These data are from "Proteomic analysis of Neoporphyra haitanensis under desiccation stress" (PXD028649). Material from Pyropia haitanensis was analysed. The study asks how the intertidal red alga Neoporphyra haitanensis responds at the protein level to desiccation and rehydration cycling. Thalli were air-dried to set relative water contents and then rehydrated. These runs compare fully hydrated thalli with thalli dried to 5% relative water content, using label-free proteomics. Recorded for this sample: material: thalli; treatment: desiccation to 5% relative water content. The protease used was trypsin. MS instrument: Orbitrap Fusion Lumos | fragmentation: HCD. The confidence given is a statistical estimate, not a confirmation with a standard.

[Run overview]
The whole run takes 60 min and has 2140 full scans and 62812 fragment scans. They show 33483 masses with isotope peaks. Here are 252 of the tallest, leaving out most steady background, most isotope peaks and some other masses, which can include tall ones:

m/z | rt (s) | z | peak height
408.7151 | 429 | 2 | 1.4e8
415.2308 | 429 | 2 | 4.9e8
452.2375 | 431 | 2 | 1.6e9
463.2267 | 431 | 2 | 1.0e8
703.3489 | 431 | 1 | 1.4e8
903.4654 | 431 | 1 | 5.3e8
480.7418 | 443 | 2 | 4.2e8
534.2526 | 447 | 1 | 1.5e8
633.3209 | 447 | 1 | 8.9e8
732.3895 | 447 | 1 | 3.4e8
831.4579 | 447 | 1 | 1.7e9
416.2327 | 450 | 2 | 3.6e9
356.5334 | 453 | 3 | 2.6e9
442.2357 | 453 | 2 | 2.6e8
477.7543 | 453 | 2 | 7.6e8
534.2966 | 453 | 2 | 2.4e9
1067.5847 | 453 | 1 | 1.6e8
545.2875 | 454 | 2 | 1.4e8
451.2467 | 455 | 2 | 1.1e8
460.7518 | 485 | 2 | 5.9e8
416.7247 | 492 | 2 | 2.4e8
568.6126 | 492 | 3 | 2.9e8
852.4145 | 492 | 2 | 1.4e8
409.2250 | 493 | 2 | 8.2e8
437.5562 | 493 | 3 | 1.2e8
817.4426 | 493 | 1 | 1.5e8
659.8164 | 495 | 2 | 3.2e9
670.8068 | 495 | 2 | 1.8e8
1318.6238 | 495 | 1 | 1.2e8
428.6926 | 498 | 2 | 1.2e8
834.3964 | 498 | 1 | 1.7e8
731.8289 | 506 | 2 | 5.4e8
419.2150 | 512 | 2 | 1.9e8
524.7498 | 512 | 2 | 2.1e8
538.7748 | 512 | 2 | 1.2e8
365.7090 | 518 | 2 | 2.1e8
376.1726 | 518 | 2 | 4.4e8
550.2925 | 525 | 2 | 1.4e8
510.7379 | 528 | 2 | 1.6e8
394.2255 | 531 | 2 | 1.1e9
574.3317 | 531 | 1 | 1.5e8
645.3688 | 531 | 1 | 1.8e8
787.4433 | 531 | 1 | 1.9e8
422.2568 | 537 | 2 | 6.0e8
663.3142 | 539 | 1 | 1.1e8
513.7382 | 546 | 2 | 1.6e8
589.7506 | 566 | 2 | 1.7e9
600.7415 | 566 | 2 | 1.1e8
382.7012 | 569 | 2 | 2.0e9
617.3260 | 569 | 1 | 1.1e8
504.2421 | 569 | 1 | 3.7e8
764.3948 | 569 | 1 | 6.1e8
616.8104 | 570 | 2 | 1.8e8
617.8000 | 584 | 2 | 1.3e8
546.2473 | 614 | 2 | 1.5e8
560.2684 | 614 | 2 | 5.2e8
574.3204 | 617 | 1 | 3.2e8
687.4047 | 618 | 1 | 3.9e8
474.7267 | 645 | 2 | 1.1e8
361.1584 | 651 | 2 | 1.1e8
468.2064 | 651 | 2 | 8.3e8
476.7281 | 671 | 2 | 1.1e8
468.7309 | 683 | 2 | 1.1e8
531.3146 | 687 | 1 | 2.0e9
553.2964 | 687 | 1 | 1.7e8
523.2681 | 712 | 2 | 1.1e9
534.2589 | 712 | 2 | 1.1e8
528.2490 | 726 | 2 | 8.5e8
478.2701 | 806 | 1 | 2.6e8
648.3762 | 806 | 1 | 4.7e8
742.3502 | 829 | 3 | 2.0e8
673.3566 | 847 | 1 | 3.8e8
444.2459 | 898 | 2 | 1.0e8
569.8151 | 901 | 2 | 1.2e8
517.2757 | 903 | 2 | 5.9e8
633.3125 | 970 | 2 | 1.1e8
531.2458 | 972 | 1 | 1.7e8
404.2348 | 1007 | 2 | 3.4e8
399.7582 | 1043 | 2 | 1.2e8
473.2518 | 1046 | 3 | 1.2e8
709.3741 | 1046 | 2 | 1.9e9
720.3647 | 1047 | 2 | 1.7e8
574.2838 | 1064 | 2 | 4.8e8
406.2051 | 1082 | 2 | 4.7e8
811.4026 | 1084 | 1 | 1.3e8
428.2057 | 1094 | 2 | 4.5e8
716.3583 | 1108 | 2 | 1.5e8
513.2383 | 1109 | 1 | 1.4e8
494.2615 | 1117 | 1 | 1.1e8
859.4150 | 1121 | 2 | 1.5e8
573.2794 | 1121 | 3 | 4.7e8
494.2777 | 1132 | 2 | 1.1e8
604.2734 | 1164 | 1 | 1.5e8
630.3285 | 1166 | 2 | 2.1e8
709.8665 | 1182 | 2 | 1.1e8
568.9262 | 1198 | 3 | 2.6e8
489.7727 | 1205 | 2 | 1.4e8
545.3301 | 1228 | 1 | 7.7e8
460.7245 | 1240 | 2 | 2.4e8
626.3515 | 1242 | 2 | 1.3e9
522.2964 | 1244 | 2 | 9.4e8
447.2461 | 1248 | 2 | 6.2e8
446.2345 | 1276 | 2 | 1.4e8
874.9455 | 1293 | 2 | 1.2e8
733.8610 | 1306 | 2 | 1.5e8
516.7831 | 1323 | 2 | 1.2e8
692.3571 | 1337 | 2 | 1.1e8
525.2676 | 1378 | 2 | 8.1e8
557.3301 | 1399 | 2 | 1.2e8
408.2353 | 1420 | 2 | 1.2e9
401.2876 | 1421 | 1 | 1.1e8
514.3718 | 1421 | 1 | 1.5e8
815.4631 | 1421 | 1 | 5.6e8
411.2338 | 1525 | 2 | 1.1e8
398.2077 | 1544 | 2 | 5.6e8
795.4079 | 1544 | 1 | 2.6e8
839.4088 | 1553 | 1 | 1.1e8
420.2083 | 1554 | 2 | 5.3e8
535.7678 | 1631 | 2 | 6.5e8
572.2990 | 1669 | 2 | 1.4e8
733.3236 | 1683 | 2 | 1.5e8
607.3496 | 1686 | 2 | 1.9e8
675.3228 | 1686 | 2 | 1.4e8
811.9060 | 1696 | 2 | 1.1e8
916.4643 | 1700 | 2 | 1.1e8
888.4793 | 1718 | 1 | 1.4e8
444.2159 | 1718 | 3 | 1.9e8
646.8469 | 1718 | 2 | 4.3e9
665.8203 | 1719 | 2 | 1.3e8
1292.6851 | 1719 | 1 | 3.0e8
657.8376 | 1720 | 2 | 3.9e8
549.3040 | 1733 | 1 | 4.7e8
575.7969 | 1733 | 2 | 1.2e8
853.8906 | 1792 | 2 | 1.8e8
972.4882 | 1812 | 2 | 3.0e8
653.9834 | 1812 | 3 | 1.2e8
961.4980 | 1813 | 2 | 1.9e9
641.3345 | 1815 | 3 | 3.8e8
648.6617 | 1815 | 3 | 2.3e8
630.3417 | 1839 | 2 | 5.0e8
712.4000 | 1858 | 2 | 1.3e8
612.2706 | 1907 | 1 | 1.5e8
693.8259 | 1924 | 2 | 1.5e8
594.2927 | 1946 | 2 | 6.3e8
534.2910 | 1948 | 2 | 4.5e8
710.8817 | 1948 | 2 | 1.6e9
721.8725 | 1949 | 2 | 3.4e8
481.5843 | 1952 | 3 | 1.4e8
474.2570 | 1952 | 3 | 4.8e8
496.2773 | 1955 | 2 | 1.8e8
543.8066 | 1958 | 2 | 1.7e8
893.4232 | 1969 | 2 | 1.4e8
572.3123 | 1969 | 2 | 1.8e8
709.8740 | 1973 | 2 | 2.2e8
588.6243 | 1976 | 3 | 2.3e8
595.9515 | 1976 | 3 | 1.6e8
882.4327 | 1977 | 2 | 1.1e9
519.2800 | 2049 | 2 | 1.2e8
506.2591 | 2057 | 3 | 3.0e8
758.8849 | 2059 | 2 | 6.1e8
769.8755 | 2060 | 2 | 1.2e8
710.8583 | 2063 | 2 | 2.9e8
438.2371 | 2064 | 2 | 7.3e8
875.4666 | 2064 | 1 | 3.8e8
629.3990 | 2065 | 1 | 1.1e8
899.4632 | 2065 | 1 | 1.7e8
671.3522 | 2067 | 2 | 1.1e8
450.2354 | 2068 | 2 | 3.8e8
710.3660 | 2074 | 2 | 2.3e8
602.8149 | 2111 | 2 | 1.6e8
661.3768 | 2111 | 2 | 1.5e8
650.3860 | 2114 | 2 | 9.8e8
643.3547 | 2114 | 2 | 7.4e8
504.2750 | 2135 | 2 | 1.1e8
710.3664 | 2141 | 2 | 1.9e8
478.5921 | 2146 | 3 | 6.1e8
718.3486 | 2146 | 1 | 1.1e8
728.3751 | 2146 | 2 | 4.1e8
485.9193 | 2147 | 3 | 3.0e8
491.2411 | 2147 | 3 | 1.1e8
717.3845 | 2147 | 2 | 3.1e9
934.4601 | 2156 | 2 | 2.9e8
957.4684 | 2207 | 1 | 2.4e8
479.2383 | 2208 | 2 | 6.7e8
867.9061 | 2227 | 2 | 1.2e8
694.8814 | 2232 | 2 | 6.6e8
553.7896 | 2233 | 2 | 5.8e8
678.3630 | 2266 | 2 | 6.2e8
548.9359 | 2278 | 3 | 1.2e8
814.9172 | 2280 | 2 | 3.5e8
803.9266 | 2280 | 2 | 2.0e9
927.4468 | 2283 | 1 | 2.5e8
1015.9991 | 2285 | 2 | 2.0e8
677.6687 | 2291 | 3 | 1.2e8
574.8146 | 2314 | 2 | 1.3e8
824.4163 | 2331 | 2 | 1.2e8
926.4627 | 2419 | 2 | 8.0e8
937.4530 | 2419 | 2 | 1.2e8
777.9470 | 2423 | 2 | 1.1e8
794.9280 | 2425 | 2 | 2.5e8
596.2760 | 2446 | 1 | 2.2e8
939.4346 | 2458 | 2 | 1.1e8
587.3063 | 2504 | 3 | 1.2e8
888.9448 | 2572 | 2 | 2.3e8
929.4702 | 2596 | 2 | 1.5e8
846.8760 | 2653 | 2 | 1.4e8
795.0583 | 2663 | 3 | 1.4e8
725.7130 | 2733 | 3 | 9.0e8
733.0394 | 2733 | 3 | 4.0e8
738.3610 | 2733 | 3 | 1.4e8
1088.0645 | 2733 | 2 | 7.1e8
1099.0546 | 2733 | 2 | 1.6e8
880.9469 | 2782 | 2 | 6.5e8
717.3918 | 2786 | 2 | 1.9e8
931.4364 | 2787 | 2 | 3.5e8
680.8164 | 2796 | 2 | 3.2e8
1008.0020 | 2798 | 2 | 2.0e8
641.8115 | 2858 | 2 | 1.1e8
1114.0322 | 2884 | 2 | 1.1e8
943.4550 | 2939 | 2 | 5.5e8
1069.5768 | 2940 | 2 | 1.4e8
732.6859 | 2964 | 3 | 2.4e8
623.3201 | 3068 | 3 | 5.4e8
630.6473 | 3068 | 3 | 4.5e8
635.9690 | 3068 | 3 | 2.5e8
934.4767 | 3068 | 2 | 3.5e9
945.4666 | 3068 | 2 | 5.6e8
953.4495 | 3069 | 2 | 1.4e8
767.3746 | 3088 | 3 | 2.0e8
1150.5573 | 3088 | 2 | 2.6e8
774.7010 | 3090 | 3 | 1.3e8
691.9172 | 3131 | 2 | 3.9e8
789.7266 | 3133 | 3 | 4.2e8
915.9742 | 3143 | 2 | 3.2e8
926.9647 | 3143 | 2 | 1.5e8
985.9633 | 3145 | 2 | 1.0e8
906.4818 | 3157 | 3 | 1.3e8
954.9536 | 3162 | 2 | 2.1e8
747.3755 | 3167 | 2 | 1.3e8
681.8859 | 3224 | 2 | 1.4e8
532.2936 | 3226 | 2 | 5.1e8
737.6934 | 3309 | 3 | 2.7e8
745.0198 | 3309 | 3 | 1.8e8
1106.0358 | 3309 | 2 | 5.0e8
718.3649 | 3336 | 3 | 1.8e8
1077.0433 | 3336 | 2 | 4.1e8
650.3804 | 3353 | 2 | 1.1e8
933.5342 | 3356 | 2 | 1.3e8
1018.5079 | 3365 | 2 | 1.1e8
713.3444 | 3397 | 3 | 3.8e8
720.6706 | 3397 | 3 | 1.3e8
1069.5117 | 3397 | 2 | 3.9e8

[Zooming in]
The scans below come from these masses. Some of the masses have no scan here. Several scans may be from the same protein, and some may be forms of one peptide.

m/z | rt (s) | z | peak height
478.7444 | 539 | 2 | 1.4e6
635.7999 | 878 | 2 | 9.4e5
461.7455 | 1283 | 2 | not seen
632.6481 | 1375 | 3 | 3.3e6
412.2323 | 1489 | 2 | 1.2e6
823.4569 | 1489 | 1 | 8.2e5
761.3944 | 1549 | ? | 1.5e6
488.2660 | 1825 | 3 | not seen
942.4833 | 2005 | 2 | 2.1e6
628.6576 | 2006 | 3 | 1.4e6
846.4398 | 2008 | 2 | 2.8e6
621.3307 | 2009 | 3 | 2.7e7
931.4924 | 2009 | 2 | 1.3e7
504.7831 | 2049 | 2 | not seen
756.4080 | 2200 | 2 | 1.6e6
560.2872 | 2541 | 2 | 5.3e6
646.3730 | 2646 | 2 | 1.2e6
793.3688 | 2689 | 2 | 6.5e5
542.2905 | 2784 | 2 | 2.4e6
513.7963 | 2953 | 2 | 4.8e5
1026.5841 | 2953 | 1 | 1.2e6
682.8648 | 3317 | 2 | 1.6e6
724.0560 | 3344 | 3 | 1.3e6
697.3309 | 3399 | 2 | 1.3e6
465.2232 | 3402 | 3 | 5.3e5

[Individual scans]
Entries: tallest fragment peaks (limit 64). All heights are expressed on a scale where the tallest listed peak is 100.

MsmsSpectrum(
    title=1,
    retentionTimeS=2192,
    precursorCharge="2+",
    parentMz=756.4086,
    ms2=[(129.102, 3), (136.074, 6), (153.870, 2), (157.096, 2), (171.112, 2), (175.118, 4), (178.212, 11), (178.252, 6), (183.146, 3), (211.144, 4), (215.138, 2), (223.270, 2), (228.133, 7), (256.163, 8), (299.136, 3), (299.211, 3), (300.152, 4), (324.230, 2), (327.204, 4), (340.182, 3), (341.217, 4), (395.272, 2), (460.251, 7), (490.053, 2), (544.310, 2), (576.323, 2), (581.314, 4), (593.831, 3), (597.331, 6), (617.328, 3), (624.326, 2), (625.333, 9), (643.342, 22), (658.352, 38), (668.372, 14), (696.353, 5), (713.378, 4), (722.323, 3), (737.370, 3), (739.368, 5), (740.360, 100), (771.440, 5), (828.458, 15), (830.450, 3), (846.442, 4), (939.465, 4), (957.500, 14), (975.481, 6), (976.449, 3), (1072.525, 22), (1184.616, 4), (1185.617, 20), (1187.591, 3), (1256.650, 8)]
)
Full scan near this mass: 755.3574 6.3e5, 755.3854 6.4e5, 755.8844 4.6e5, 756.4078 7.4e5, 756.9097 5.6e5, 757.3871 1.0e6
Interpreted peaks: 175.118 (y1+ +R), 460.251 (y4+ +PTS), 658.352 (y6+ +PT), 771.440 (y7+ +L), 828.458 (y8+ +G), 957.500 (y9+ +E), 1072.525 (y10+ +D), 1185.617 (y11+ +L), 1256.650 (y12+ +A), 157.096 (b2+ +VG), 256.163 (b3+ +V), 327.204 (b4+ +A), 129.102 (a2+), 228.133 (internal-GVA), 341.217 (internal-GVAL)
Interpretation: VGVALDEGLPTPTSR 99%
Protein: Uncharacterized protein (I4F81_009352, A0ACC3CA44, Pyropia yezoensis)

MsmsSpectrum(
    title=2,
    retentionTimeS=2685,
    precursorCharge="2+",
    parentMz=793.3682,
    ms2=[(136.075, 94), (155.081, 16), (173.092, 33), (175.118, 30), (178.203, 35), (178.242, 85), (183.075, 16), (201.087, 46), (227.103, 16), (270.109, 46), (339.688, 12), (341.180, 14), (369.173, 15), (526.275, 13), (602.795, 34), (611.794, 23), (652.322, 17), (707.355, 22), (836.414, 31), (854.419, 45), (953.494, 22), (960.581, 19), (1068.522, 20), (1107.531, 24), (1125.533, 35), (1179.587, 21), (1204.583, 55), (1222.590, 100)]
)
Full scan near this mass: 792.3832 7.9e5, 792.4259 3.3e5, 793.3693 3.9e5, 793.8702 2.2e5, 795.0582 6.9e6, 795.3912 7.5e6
Interpreted peaks: none made
Interpretation: not identified

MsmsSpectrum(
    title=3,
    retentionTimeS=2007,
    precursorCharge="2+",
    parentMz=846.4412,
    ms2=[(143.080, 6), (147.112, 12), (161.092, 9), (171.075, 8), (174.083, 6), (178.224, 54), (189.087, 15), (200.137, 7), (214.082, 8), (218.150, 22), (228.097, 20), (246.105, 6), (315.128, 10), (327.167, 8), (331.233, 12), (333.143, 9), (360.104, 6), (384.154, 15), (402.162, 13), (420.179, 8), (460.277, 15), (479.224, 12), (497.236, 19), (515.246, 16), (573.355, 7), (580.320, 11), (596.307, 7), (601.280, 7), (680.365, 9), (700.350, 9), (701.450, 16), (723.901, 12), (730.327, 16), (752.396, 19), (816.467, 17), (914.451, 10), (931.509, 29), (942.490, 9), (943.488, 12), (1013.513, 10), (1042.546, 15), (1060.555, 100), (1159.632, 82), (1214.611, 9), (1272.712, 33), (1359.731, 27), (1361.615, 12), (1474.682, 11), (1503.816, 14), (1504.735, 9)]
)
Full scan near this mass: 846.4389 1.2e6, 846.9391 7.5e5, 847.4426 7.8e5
Interpreted peaks: 147.112 (y1+ +K), 218.150 (y2+ +A), 331.233 (y3+ +L), 460.277 (y4+ +E), 573.355 (y5+ +I), 701.450 (y6+ +K), 816.467 (y7+ +D), 931.509 (y8+ +D), 1060.555 (y9+ +E), 1159.632 (y10+ +V), 580.320 (y10++), 1272.712 (y11+ +L), 1359.731 (y12+ +S), 680.365 (y12++), 723.901 (y13++ +S), 1503.816 (y14+ +G), 752.396 (y14++), 189.087 (b2+ +ST), 246.105 (b3+ +G), 333.143 (b4+ +S), 420.179 (b5+ +S), 1042.546 (y9-H2O+), 171.075 (b2-H2O+), 228.097 (b3-H2O+), 315.128 (b4-H2O+), 402.162 (b5-H2O+), 515.246 (b6-H2O+), 1214.611 (b12-H2O+), 161.092 (a2+), 360.104 (internal-EDD)
Interpretation: STGSSLVEDDKIELAK 99%
Protein: Phosphoglycerate kinase (B0M0U3, Pyropia yezoensis)

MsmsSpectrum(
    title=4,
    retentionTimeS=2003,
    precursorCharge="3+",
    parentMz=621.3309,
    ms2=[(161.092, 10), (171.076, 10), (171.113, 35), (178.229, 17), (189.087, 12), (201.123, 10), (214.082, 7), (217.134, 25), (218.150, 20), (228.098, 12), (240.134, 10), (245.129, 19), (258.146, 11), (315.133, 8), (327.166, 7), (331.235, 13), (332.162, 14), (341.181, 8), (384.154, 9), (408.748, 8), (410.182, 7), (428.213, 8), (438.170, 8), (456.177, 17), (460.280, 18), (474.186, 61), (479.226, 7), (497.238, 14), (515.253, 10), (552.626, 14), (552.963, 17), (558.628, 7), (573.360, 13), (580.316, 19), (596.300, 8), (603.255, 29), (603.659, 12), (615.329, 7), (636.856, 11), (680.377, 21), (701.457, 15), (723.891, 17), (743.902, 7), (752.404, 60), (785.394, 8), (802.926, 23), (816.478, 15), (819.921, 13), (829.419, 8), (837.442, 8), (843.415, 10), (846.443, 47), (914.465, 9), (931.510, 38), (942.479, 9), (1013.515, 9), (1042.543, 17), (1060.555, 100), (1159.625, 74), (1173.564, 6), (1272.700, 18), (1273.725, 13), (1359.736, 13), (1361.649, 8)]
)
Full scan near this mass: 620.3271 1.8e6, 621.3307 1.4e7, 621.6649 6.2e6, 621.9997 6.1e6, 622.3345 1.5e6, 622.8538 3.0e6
Compared with scan 3, this peptide measures about 170.10 Da heavier. The two peak together, so the shorter may have broken off the longer in the ion source. Shared peaks include that scan's y9+, y10+, y10++, y11+, y12+, y12++, y13++ and y14++.
Interpreted peaks: 218.150 (y2+ +AK), 331.235 (y3+ +L), 460.280 (y4+ +E), 573.360 (y5+ +I), 701.457 (y6+ +K), 816.478 (y7+ +D), 408.748 (y7++), 931.510 (y8+ +D), 1060.555 (y9+ +E), 1159.625 (y10+ +V), 580.316 (y10++), 1272.700 (y11+ +L), 636.856 (y11++), 1359.736 (y12+ +S), 680.377 (y12++), 723.891 (y13++ +S), 752.404 (y14++ +G), 802.926 (y15++ +T), 846.443 (y16++ +S), 171.113 (b2+ +GL), 258.146 (b3+ +S), 201.123 (y2-NH3+), 1042.543 (y9-H2O+), 837.442 (y16-H2O++), 240.134 (b3-H2O+), 341.181 (b4-H2O+), 615.329 (precursor-H2O+++), 161.092 (internal-ST-CO), 171.076 (internal-ST-H2O), 189.087 (internal-ST)
Interpretation: GLSTGSSLVEDDKIELAK 99%
Protein: Phosphoglycerate kinase (B0M0U3, Pyropia yezoensis)

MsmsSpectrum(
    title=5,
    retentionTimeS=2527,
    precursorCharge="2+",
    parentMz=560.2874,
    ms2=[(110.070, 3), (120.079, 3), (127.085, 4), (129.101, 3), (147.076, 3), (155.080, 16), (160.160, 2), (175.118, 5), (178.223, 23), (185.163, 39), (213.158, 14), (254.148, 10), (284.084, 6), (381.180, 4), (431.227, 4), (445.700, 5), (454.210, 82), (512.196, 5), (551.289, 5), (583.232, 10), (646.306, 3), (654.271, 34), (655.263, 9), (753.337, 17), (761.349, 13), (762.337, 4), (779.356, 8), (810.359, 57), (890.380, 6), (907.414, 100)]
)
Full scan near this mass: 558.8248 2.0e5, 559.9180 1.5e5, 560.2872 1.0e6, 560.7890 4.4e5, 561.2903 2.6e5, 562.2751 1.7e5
Interpreted peaks: 147.076 (y1+ +Q), 284.084 (y2+ +D(na)), 512.196 (y4+ +LD), 583.232 (y5+ +A), 654.271 (y6+ +A), 753.337 (y7+ +V), 810.359 (y8+ +G), 907.414 (y9+ +P), 213.158 (b2+ +VL), 890.380 (y9-NH3+), 185.163 (a2+), 127.085 (internal-PG-CO), 155.080 (internal-PG), 254.148 (internal-PGV)
Interpretation: VLPGVAALDDQ plus a sodium ion in place of a proton (+21.982 Da), site not determined 90%
Protein: Phosphoglycerate kinase (B0M0U3, Pyropia yezoensis)

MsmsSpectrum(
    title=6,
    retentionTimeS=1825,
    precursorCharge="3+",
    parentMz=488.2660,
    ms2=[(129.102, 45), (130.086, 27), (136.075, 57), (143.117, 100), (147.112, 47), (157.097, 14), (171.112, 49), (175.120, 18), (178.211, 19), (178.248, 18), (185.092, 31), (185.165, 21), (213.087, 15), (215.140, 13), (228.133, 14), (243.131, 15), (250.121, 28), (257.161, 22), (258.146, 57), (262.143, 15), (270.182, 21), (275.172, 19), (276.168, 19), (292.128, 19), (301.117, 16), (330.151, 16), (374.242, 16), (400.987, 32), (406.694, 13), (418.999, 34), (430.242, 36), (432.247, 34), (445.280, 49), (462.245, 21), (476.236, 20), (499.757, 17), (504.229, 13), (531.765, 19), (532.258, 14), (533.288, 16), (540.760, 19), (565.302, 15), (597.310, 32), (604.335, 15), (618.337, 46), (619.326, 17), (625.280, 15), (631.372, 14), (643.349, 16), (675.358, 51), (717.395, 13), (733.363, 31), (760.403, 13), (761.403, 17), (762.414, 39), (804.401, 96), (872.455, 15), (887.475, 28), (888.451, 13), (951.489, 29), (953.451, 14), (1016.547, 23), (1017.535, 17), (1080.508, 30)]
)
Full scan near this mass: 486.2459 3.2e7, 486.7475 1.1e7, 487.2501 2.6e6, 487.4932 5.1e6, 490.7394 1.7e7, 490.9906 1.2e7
Interpreted peaks: 147.112 (y1+ +K), 262.143 (y2+ +D), 604.335 (y5+ +DKV), 951.489 (y8+ +SM(ox)L), 476.236 (y8++), 1080.508 (y9+ +E), 540.760 (y9++), 597.310 (y10++ +I), 675.358 (y12++ +GV), 171.112 (b2+ +IG), 270.182 (b3+ +V), 129.102 (y1-H2O+), 130.086 (y1-NH3+), 531.765 (y9-H2O++), 532.258 (y9-NH3++), 143.117 (a2+)
Interpretation: IGVIESM(ox)LDKVDK 98%
Protein: Phosphoglycerate kinase (B0M0U3, Pyropia yezoensis)

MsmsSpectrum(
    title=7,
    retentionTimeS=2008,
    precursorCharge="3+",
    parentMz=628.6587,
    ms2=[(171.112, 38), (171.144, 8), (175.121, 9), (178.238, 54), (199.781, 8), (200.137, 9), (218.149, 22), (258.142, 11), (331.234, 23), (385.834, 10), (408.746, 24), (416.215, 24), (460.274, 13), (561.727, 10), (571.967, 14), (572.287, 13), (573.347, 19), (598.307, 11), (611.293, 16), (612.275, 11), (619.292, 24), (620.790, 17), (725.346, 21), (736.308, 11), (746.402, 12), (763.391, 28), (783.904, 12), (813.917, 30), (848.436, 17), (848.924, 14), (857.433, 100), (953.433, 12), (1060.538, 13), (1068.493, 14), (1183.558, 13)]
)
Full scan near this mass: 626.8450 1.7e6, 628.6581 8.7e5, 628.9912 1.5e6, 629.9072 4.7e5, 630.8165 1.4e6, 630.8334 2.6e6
Interpreted peaks: none made
Interpretation: no reliable match

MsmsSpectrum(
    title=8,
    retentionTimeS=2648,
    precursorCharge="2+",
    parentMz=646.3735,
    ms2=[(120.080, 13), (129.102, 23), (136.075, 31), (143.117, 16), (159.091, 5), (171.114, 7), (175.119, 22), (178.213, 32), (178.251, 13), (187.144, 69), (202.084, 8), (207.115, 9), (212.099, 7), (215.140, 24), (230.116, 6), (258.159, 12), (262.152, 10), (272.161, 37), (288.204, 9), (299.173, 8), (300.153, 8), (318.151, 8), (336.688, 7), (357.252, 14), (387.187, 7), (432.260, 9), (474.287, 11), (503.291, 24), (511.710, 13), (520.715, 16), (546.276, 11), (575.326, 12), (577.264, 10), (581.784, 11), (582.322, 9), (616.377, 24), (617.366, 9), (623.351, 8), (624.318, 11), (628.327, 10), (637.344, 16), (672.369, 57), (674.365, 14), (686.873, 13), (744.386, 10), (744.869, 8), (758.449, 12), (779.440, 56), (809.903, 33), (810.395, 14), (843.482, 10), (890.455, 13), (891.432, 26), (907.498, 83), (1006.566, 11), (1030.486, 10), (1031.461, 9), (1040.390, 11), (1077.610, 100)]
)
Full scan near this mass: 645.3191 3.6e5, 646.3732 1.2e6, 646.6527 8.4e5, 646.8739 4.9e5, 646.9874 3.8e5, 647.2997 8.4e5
Interpreted peaks: 175.119 (y1+ +R), 262.152 (y2+ +S), 432.260 (y4+ +AV), 503.291 (y5+ +A), 616.377 (y6+ +I), 779.440 (y7+ +Y), 907.498 (y8+ +Q), 1077.610 (y10+ +GI), 215.140 (b2+ +TI), 272.161 (b3+ +G), 187.144 (a2+), 143.117 (internal-IG-CO), 171.114 (internal-IG), 299.173 (internal-GIQ), 136.075 (immonium Y)
Interpretation: TIGIQYIAAVSR 99%
Protein: Uncharacterized protein (I4F81_009352, A0ACC3CA44, Pyropia yezoensis)

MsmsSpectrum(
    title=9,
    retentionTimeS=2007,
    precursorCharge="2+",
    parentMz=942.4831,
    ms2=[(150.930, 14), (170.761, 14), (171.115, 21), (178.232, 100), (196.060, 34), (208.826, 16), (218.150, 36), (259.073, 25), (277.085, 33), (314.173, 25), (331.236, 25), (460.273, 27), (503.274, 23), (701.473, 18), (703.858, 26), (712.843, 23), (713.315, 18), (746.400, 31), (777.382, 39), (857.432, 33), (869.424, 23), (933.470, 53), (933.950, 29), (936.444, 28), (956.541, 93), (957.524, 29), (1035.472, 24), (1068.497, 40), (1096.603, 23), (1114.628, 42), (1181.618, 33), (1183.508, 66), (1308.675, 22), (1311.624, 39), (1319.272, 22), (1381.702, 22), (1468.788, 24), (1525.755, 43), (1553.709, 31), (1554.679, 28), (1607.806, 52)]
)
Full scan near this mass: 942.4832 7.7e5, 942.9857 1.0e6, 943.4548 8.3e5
Against scan 4, the neutral mass is about 21.98 Da heavier. The peaks in common include scan 4's b2+, y2+, y3+ and y4+. Shifted by that mass, divided by the ion's charge: that scan's y10+ to 1181.618, y12+ to 1381.702, y16++ to 857.432.
Interpreted peaks: 218.150 (y2+ +AK), 331.236 (y3+ +L), 460.273 (y4+ +E), 1181.618 (y10+), 1381.702 (y12+ +SL), 1525.755 (y14+ +GS), 857.432 (y16++ +ST), 171.115 (b2+ +GL), 1068.497 (b11+), 1183.508 (b12+ +D), 1311.624 (b13+ +K), 712.843 (b14++ +I), 1553.709 (b15+ +E), 777.382 (b15++), 869.424 (b17++ +LA), 933.470 (precursor-H2O++), 314.173 (internal-ELA)
Interpretation: GLSTGSSLVEDDKIELAK plus a sodium ion in place of a proton (+21.982 Da), site not determined 90%
Protein: Phosphoglycerate kinase (B0M0U3, Pyropia yezoensis)

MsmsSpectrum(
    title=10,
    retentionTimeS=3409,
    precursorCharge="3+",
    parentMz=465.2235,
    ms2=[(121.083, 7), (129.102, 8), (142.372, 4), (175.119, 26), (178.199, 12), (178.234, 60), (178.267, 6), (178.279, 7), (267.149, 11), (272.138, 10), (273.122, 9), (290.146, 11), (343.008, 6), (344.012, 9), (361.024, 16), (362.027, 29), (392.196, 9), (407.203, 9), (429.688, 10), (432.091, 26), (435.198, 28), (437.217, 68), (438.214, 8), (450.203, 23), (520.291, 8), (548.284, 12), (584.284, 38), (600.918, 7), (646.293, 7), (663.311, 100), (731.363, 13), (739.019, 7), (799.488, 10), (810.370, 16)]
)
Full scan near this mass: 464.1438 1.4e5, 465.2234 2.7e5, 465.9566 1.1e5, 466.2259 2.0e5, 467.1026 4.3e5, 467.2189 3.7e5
Interpreted peaks: 175.119 (y1+ +R), 290.146 (y2+ +D), 437.217 (y3+ +F), 584.284 (y4+ +F), 731.363 (y5+ +F), 272.138 (b2+ +RD), 435.198 (b3+ +Y), 548.284 (b4+ +L), 663.311 (b5+ +D), 810.370 (b6+ +F), 273.122 (y2-NH3+), 646.293 (b5-NH3+), 407.203 (a3+), 520.291 (a4+)
Interpretation: RDYLDFFFDR 99%
Protein: Uncharacterized protein (I4F81_000831, A0ACC3BJT6, Pyropia yezoensis)

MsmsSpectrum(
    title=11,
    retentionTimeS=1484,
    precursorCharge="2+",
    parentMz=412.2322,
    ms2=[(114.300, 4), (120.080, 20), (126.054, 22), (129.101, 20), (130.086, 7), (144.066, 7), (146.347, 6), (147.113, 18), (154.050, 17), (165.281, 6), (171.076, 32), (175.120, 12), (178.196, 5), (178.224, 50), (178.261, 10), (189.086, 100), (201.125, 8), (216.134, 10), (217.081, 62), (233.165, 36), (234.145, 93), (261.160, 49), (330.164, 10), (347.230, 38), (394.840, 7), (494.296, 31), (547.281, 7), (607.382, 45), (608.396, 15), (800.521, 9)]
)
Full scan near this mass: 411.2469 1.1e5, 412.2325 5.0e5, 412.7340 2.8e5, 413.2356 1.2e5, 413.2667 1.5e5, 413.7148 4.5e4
Interpreted peaks: 147.113 (y1+ +K), 234.145 (y2+ +S), 347.230 (y3+ +I), 494.296 (y4+ +F), 607.382 (y5+ +L), 217.081 (b2+ +SE), 330.164 (b3+ +L), 129.101 (y1-H2O+), 130.086 (y1-NH3+), 216.134 (y2-H2O+), 189.086 (a2+), 201.125 (internal-IS), 233.165 (internal-LF-CO), 261.160 (internal-LF), 120.080 (immonium F)
Interpretation: SELFISK 99%
Protein: Large ribosomal subunit protein uL22c (rpl22, M9PRS9, Pyropia haitanensis)

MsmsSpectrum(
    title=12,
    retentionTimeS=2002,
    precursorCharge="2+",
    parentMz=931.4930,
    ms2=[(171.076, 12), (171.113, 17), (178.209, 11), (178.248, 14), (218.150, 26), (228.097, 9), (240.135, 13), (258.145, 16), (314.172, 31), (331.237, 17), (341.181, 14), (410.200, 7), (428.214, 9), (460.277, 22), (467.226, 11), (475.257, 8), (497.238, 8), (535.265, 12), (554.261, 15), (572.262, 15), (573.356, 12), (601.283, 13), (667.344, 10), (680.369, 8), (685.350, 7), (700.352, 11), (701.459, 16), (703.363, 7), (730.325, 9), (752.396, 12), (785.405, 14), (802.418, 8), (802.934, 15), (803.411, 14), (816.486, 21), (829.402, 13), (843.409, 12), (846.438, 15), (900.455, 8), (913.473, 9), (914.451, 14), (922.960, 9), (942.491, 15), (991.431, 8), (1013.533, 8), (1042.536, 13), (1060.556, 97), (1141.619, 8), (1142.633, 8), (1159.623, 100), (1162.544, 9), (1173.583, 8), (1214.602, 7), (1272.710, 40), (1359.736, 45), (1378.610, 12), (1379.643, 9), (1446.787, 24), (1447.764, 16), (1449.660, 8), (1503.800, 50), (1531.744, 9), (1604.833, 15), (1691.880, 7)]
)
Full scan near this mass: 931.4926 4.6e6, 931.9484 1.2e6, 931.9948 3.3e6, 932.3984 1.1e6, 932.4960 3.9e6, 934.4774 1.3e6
The same neutral mass as scan 4, at another charge and at about the same time. The peaks in common include that scan's y9+, y10+, y11+, y12+, y12++, y14++, y15++ and y16++.
Interpreted peaks: 218.150 (y2+ +AK), 331.237 (y3+ +L), 460.277 (y4+ +E), 573.356 (y5+ +I), 701.459 (y6+ +K), 816.486 (y7+ +D), 1060.556 (y9+ +ED), 1159.623 (y10+ +V), 1272.710 (y11+ +L), 1359.736 (y12+ +S), 680.369 (y12++), 1446.787 (y13+ +S), 1503.800 (y14+ +G), 752.396 (y14++), 1604.833 (y15+ +T), 802.934 (y15++), 1691.880 (y16+ +S), 846.438 (y16++), 171.113 (b2+ +GL), 258.145 (b3+ +S), 703.363 (b8+), 802.418 (b9+ +V), 1531.744 (b15+), 1042.536 (y9-H2O+), 1141.619 (y10-H2O+), 240.135 (b3-H2O+), 341.181 (b4-H2O+), 572.262 (b7-H2O+), 685.350 (b8-H2O+), 913.473 (b10-H2O+), 922.960 (precursor-NH3++), 314.172 (internal-ELA)
Interpretation: GLSTGSSLVEDDKIELAK 99%
Protein: Phosphoglycerate kinase (B0M0U3, Pyropia yezoensis)

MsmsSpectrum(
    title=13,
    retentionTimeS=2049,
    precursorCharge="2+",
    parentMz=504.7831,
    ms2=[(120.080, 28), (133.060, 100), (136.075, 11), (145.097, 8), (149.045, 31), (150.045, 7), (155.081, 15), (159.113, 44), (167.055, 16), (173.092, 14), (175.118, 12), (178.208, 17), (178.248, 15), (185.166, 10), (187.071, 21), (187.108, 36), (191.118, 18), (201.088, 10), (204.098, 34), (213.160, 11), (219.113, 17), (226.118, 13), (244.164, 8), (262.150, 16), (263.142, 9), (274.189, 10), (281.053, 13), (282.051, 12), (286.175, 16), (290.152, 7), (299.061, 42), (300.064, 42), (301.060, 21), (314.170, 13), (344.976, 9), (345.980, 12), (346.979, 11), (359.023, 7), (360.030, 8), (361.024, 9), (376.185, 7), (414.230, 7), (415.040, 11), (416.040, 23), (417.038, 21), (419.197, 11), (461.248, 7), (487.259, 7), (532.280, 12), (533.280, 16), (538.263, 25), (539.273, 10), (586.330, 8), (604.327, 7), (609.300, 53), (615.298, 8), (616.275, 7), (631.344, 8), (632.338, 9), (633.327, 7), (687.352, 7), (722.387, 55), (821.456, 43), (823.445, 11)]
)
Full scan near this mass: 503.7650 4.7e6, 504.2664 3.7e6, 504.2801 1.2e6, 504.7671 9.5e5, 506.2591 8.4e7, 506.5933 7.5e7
Interpreted peaks: 175.118 (y1+ +R), 262.150 (y2+ +S), 538.263 (y4+ +FE), 609.300 (y5+ +A), 722.387 (y6+ +L), 821.456 (y7+ +V), 187.108 (b2+ +SV), 286.175 (b3+ +V), 159.113 (a2+), 120.080 (immonium F)
Interpretation: SVVLAFESR at M+1 99%
Protein: Uncharacterized protein (I4F81_007877, A0ACC3C5X9, Pyropia yezoensis)

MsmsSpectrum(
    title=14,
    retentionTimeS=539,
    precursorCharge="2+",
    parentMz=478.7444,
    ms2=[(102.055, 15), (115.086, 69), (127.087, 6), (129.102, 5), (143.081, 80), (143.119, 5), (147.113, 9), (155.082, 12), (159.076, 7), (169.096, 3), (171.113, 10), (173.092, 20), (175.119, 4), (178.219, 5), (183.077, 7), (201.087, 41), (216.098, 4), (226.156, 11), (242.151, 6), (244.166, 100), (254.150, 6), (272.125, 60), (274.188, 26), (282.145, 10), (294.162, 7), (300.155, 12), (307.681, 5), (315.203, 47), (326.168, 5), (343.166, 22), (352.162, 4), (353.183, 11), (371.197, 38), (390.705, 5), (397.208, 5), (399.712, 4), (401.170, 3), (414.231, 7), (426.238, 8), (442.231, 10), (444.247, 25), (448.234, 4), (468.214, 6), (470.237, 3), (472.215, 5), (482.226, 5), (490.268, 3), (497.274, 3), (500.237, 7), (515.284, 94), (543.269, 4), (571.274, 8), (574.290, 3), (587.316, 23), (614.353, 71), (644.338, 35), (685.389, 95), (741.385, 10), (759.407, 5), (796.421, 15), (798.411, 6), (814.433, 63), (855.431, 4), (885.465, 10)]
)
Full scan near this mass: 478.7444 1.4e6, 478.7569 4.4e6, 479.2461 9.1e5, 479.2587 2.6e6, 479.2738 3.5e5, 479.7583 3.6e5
Interpreted peaks: 175.119 (y1+ +R), 274.188 (y2+ +V), 490.268 (y4+ +TD), 587.316 (y5+ +P), 294.162 (y5++), 644.338 (y6+ +G), 741.385 (y7+ +P), 371.197 (y7++), 798.411 (y8+ +G), 399.712 (y8++), 855.431 (y9+ +G), 159.076 (b2+ +TG), 216.098 (b3+ +G), 390.705 (y8-H2O++), 352.162 (b5-H2O+), 470.237 (precursor-NH3++)
Interpretation: TGGPGPTDVR 99%
Protein: Uncharacterized protein (I4F81_012194, A0ACC3CIN7, Pyropia yezoensis)

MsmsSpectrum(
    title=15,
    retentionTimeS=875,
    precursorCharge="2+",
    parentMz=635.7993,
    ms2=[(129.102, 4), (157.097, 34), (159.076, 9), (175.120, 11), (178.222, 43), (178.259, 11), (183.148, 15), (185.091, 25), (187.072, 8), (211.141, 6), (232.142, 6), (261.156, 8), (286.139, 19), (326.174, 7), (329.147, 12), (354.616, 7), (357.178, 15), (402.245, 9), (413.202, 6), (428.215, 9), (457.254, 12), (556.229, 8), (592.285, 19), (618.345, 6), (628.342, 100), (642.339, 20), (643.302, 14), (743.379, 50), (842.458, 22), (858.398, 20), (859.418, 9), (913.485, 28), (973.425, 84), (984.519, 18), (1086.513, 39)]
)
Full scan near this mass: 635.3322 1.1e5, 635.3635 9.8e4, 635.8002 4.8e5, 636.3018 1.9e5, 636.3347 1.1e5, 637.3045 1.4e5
Interpreted peaks: 175.120 (y1+ +R), 402.245 (y3+ +VQ), 628.342 (y5+ +PE), 743.379 (y6+ +D), 858.398 (y7+ +D), 973.425 (y8+ +D), 1086.513 (y9+ +I), 592.285 (y10++ +P), 185.091 (b2+ +SP), 413.202 (b4+ +ID), 157.097 (a2+), 326.174 (internal-PID), 357.178 (internal-EVQ), 556.229 (internal-PIDDD)
Interpretation: SPIDDDPEVQR 99%
Protein: Uncharacterized protein (I4F81_007877, A0ACC3C5X9, Pyropia yezoensis)

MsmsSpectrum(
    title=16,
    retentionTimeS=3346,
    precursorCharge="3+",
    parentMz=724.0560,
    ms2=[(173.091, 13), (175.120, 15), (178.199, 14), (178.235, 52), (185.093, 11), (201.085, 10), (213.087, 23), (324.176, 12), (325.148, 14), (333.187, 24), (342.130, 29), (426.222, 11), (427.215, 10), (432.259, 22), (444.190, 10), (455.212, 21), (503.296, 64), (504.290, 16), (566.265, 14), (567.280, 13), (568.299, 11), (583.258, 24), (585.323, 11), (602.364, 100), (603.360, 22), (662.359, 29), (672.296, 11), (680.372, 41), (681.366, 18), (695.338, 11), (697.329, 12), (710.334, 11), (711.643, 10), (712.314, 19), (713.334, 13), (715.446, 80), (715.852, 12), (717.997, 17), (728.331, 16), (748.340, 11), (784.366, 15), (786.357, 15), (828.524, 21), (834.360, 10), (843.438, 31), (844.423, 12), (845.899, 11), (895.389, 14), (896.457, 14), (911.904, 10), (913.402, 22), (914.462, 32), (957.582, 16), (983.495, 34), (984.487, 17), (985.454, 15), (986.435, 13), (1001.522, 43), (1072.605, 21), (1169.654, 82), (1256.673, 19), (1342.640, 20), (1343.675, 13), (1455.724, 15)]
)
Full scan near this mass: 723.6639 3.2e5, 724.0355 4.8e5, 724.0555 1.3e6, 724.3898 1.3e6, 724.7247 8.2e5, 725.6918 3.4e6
Interpreted peaks: 175.120 (y1+ +R), 333.187 (y3+ +TG), 432.259 (y4+ +V), 503.296 (y5+ +A), 602.364 (y6+ +V), 715.446 (y7+ +L), 828.524 (y8+ +L), 957.582 (y9+ +E), 1072.605 (y10+ +D), 1169.654 (y11+ +P), 585.323 (y11++), 1256.673 (y12+ +S), 567.280 (b6+), 680.372 (b7+ +L), 843.438 (b8+ +Y), 914.462 (b9+ +A), 1001.522 (b10+ +S), 1342.640 (b13+ +PDE), 1455.724 (b14+ +L), 662.359 (b7-H2O+), 896.457 (b9-H2O+), 983.495 (b10-H2O+), 185.093 (internal-SP), 213.087 (internal-PD), 342.130 (internal-PDE), 455.212 (internal-PDEL), 568.299 (internal-PDELL)
Interpretation: VHSVGSLYASPDELLVAVTGR 99%
Protein: Uncharacterized protein (I4F81_012194, A0ACC3CIN7, Pyropia yezoensis)

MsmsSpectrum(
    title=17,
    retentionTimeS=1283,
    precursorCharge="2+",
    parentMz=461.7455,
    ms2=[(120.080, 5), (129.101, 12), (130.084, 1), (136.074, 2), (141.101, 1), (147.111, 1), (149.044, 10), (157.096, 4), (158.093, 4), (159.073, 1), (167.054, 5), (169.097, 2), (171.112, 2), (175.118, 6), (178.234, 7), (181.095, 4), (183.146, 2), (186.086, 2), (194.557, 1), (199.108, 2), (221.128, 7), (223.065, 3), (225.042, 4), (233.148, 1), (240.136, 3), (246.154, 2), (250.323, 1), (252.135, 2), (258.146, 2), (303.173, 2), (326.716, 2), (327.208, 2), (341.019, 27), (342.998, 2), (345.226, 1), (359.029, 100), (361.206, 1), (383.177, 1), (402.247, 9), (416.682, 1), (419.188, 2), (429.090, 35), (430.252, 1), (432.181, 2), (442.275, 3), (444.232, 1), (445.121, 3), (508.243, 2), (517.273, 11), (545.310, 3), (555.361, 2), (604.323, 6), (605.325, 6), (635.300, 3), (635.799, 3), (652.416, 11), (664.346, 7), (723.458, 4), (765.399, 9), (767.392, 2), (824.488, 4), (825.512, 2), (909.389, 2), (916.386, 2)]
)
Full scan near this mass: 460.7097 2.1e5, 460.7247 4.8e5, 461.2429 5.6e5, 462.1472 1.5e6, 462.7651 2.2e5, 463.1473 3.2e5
Interpreted peaks: 175.118 (y1+ +R), 246.154 (y2+ +A), 345.226 (y3+ +V), 402.247 (y4+ +G), 517.273 (y5+ +D), 664.346 (y6+ +F), 765.399 (y7+ +T), 157.096 (b2+ +GV), 258.146 (b3+ +T), 158.093 (y1-NH3+), 240.136 (b3-H2O+), 129.101 (a2+), 120.080 (immonium F)
Interpretation: GVTFDGVAR at M+1 99%
Protein: Uncharacterized protein (I4F81_000831, A0ACC3BJT6, Pyropia yezoensis)

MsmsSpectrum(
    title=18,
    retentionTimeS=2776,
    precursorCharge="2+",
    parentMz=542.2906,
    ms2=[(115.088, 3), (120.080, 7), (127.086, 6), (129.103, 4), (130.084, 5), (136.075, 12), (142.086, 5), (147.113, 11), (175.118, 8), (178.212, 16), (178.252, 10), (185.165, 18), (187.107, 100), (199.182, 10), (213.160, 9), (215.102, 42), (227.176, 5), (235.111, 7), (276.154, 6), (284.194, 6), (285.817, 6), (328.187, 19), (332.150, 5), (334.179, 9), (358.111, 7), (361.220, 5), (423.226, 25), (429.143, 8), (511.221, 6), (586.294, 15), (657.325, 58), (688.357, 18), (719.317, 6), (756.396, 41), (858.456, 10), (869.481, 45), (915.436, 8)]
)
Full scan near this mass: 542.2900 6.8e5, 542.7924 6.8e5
Interpreted peaks: 147.113 (y1+ +K), 276.154 (y2+ +E), 423.226 (y3+ +F), 586.294 (y4+ +Y), 657.325 (y5+ +A), 756.396 (y6+ +V), 869.481 (y7+ +L), 215.102 (b2+ +DV), 328.187 (b3+ +L), 129.103 (y1-H2O+), 187.107 (a2+), 185.165 (internal-VL-CO), 213.160 (internal-VL), 334.179 (internal-VAY), 511.221 (internal-AYFE), 120.080 (immonium F), 136.075 (immonium Y)
Interpretation: DVLVAYFEK 99%
Protein: Uncharacterized protein (I4F81_007946, A0ACC3C5Y5, Pyropia yezoensis)

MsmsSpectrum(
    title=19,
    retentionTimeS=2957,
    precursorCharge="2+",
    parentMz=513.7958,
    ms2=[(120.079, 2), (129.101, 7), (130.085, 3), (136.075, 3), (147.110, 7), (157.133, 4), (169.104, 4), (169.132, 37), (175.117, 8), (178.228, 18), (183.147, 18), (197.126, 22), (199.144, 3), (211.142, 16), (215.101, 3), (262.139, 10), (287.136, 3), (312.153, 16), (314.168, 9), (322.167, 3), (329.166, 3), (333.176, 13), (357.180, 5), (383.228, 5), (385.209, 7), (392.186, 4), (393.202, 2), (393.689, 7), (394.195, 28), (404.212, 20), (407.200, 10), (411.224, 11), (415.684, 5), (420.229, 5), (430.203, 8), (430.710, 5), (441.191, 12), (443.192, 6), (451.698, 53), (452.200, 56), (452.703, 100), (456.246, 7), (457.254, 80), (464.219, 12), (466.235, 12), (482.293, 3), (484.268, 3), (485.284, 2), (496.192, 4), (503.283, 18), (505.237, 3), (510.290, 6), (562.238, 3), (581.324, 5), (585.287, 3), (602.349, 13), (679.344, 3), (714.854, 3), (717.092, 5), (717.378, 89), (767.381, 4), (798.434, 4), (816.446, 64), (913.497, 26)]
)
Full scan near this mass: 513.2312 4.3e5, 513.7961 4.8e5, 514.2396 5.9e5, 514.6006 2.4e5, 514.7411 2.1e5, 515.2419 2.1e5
Interpreted peaks: 147.110 (y1+ +K), 262.139 (y2+ +D), 333.176 (y3+ +A), 404.212 (y4+ +A), 503.283 (y5+ +V), 602.349 (y6+ +V), 717.378 (y7+ +D), 816.446 (y8+ +V), 913.497 (y9+ +P), 457.254 (y9++), 211.142 (b2+ +LP), 129.101 (y1-H2O+), 130.085 (y1-NH3+), 798.434 (y8-H2O+), 183.147 (a2+), 169.132 (internal-PV-CO), 197.126 (internal-PV), 199.144 (internal-VV), 215.101 (internal-VD), 312.153 (internal-PVD), 314.168 (internal-VDV), 385.209 (internal-DVVA), 411.224 (internal-PVDV), 510.290 (internal-PVDVV), 581.324 (internal-PVDVVA)
Interpretation: LPVDVVAADK 99%
Protein: Phosphoglycerate kinase (B0M0U3, Pyropia yezoensis)

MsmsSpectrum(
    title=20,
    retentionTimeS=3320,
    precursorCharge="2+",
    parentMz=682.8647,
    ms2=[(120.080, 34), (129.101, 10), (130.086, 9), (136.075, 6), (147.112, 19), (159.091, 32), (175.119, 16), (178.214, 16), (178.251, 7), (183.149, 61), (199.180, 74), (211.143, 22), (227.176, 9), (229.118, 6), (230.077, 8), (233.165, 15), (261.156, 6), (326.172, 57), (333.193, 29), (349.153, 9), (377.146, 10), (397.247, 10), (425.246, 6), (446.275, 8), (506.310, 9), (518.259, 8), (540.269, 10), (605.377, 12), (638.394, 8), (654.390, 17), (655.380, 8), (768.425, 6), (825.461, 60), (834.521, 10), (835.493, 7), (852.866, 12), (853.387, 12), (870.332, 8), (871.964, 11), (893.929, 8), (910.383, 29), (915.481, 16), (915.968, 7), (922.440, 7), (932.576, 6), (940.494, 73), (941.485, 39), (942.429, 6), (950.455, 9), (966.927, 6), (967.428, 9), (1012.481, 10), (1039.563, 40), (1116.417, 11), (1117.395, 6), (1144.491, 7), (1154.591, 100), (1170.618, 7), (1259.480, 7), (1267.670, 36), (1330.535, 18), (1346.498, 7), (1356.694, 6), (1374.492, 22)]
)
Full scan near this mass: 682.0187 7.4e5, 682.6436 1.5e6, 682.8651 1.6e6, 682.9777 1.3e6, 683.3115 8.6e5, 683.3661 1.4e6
Interpreted peaks: 175.119 (y1+ +R), 506.310 (y4+ +AFL), 605.377 (y5+ +V), 825.461 (y7+ +GY), 940.494 (y8+ +D), 1039.563 (y9+ +V), 1154.591 (y10+ +D), 1267.670 (y11+ +L), 211.143 (b2+ +PL), 326.172 (b3+ +D), 425.246 (b4+ +V), 540.269 (b5+ +D), 183.149 (a2+), 397.247 (a4+), 229.118 (internal-LD), 120.080 (immonium F), 136.075 (immonium Y)
Interpretation: PLDVDGYVAFLR 99%
Protein: Uncharacterized protein (I4F81_012194, A0ACC3CIN7, Pyropia yezoensis)

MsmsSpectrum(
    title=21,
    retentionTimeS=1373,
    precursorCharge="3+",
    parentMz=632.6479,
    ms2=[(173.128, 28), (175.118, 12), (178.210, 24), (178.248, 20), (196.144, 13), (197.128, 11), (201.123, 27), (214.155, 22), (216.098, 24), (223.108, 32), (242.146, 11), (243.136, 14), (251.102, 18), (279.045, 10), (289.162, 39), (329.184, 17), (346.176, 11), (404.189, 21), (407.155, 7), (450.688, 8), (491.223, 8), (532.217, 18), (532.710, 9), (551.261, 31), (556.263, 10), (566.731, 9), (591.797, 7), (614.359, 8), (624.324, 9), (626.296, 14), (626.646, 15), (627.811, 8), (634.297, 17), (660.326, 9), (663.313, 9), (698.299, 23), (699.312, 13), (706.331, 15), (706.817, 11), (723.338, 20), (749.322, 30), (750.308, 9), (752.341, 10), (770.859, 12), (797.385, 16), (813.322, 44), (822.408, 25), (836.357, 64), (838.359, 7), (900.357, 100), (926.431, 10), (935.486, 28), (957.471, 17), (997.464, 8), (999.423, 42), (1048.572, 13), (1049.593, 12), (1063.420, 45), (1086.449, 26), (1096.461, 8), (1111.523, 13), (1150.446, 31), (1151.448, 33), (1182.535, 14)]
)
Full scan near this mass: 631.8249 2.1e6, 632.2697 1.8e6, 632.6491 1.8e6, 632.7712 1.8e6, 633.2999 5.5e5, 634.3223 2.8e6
Interpreted peaks: 660.326 (y6+), 797.385 (y7+ +H), 926.431 (y8+ +E), 997.464 (y9+ +A), 1111.523 (y10+ +N), 556.263 (y10++), 1182.535 (y11+ +A), 706.331 (y14++ +SAA), 770.859 (y15++ +E), 242.146 (b2+ +QI), 624.324 (b6-H2O+), 752.341 (b15-H2O++), 214.155 (a2+), 626.646 (precursor-NH3+++)
Interpretation: QILESAAANAEHNDGLNK at M+1 90%
Protein: Large ribosomal subunit protein uL22c (rpl22, M9PRS9, Pyropia haitanensis)

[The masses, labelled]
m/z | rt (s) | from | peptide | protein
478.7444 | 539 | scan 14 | TGGPGPTDVR | Uncharacterized protein (A0ACC3CIN7)
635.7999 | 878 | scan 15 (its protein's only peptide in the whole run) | SPIDDDPEVQR | Uncharacterized protein (A0ACC3C5X9) (rests on one peptide)
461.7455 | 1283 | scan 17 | GVTFDGVAR at M+1 | Uncharacterized protein (A0ACC3BJT6)
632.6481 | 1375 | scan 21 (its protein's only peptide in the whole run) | QILESAAANAEHNDGLNK at M+1 | rpl22 (rests on one peptide)
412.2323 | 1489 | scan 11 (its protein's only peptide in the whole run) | SELFISK | rpl22 (rests on one peptide)
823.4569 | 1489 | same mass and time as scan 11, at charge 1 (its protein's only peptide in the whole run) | SELFISK | rpl22 (rests on one peptide)
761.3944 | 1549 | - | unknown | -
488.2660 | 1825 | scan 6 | IGVIESM(ox)LDKVDK | Phosphoglycerate kinase (B0M0U3)
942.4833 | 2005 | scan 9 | GLSTGSSLVEDDKIELAK, carrying a sodium ion in place of a proton (+21.982 Da) at an undetermined site | Phosphoglycerate kinase (B0M0U3)
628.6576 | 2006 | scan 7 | unknown | -
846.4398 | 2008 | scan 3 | STGSSLVEDDKIELAK | Phosphoglycerate kinase (B0M0U3)
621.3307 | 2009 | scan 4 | GLSTGSSLVEDDKIELAK | Phosphoglycerate kinase (B0M0U3)
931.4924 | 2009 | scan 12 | GLSTGSSLVEDDKIELAK | Phosphoglycerate kinase (B0M0U3)
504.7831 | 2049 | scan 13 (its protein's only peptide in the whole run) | SVVLAFESR at M+1 | Uncharacterized protein (A0ACC3C5X9) (rests on one peptide)
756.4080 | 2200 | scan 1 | VGVALDEGLPTPTSR | Uncharacterized protein (A0ACC3CA44)
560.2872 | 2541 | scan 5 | VLPGVAALDDQ + a sodium ion in place of a proton (+21.982 Da) (site open) | Phosphoglycerate kinase (B0M0U3)
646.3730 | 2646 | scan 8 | TIGIQYIAAVSR | Uncharacterized protein (A0ACC3CA44)
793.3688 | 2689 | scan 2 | unknown | -
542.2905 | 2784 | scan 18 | DVLVAYFEK | Uncharacterized protein (A0ACC3C5Y5)
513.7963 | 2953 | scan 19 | LPVDVVAADK | Phosphoglycerate kinase (B0M0U3)
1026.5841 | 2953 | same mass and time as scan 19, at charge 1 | LPVDVVAADK | Phosphoglycerate kinase (B0M0U3)
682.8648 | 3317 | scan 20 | PLDVDGYVAFLR | Uncharacterized protein (A0ACC3CIN7)
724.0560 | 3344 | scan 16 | VHSVGSLYASPDELLVAVTGR | Uncharacterized protein (A0ACC3CIN7)
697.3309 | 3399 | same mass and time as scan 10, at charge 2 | RDYLDFFFDR | Uncharacterized protein (A0ACC3BJT6)
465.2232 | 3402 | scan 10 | RDYLDFFFDR | Uncharacterized protein (A0ACC3BJT6)

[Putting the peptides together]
- Scans 1 and 8: 2 peptides of Uncharacterized protein (I4F81_009352, A0ACC3CA44, Pyropia yezoensis). These scans cover residues 152-163 and 201-215 of its 485 residues.
- Scans 3, 4, 5, 6, 9, 12 and 19: 5 peptides of Phosphoglycerate kinase (B0M0U3, Pyropia yezoensis). These scans cover residues 263-275, 291-308, 323-332 and 447-457 of its 457 residues.
- Scans 10 and 17: 2 peptides of Uncharacterized protein (I4F81_000831, A0ACC3BJT6, Pyropia yezoensis). These scans cover residues 243-252 and 304-312 of its 412 residues.
- Scans 11 and 21: 2 peptides of Large ribosomal subunit protein uL22c (rpl22, M9PRS9, Pyropia haitanensis). These scans cover residues 56-80 of its 117 residues.
- Scans 13 and 15: 2 peptides of Uncharacterized protein (I4F81_007877, A0ACC3C5X9, Pyropia yezoensis). These scans cover residues 87-97 and 202-210 of its 269 residues.
- Scans 14, 16 and 20: 3 peptides of Uncharacterized protein (I4F81_012194, A0ACC3CIN7, Pyropia yezoensis). These scans cover residues 318-327 and 541-573 of its 585 residues.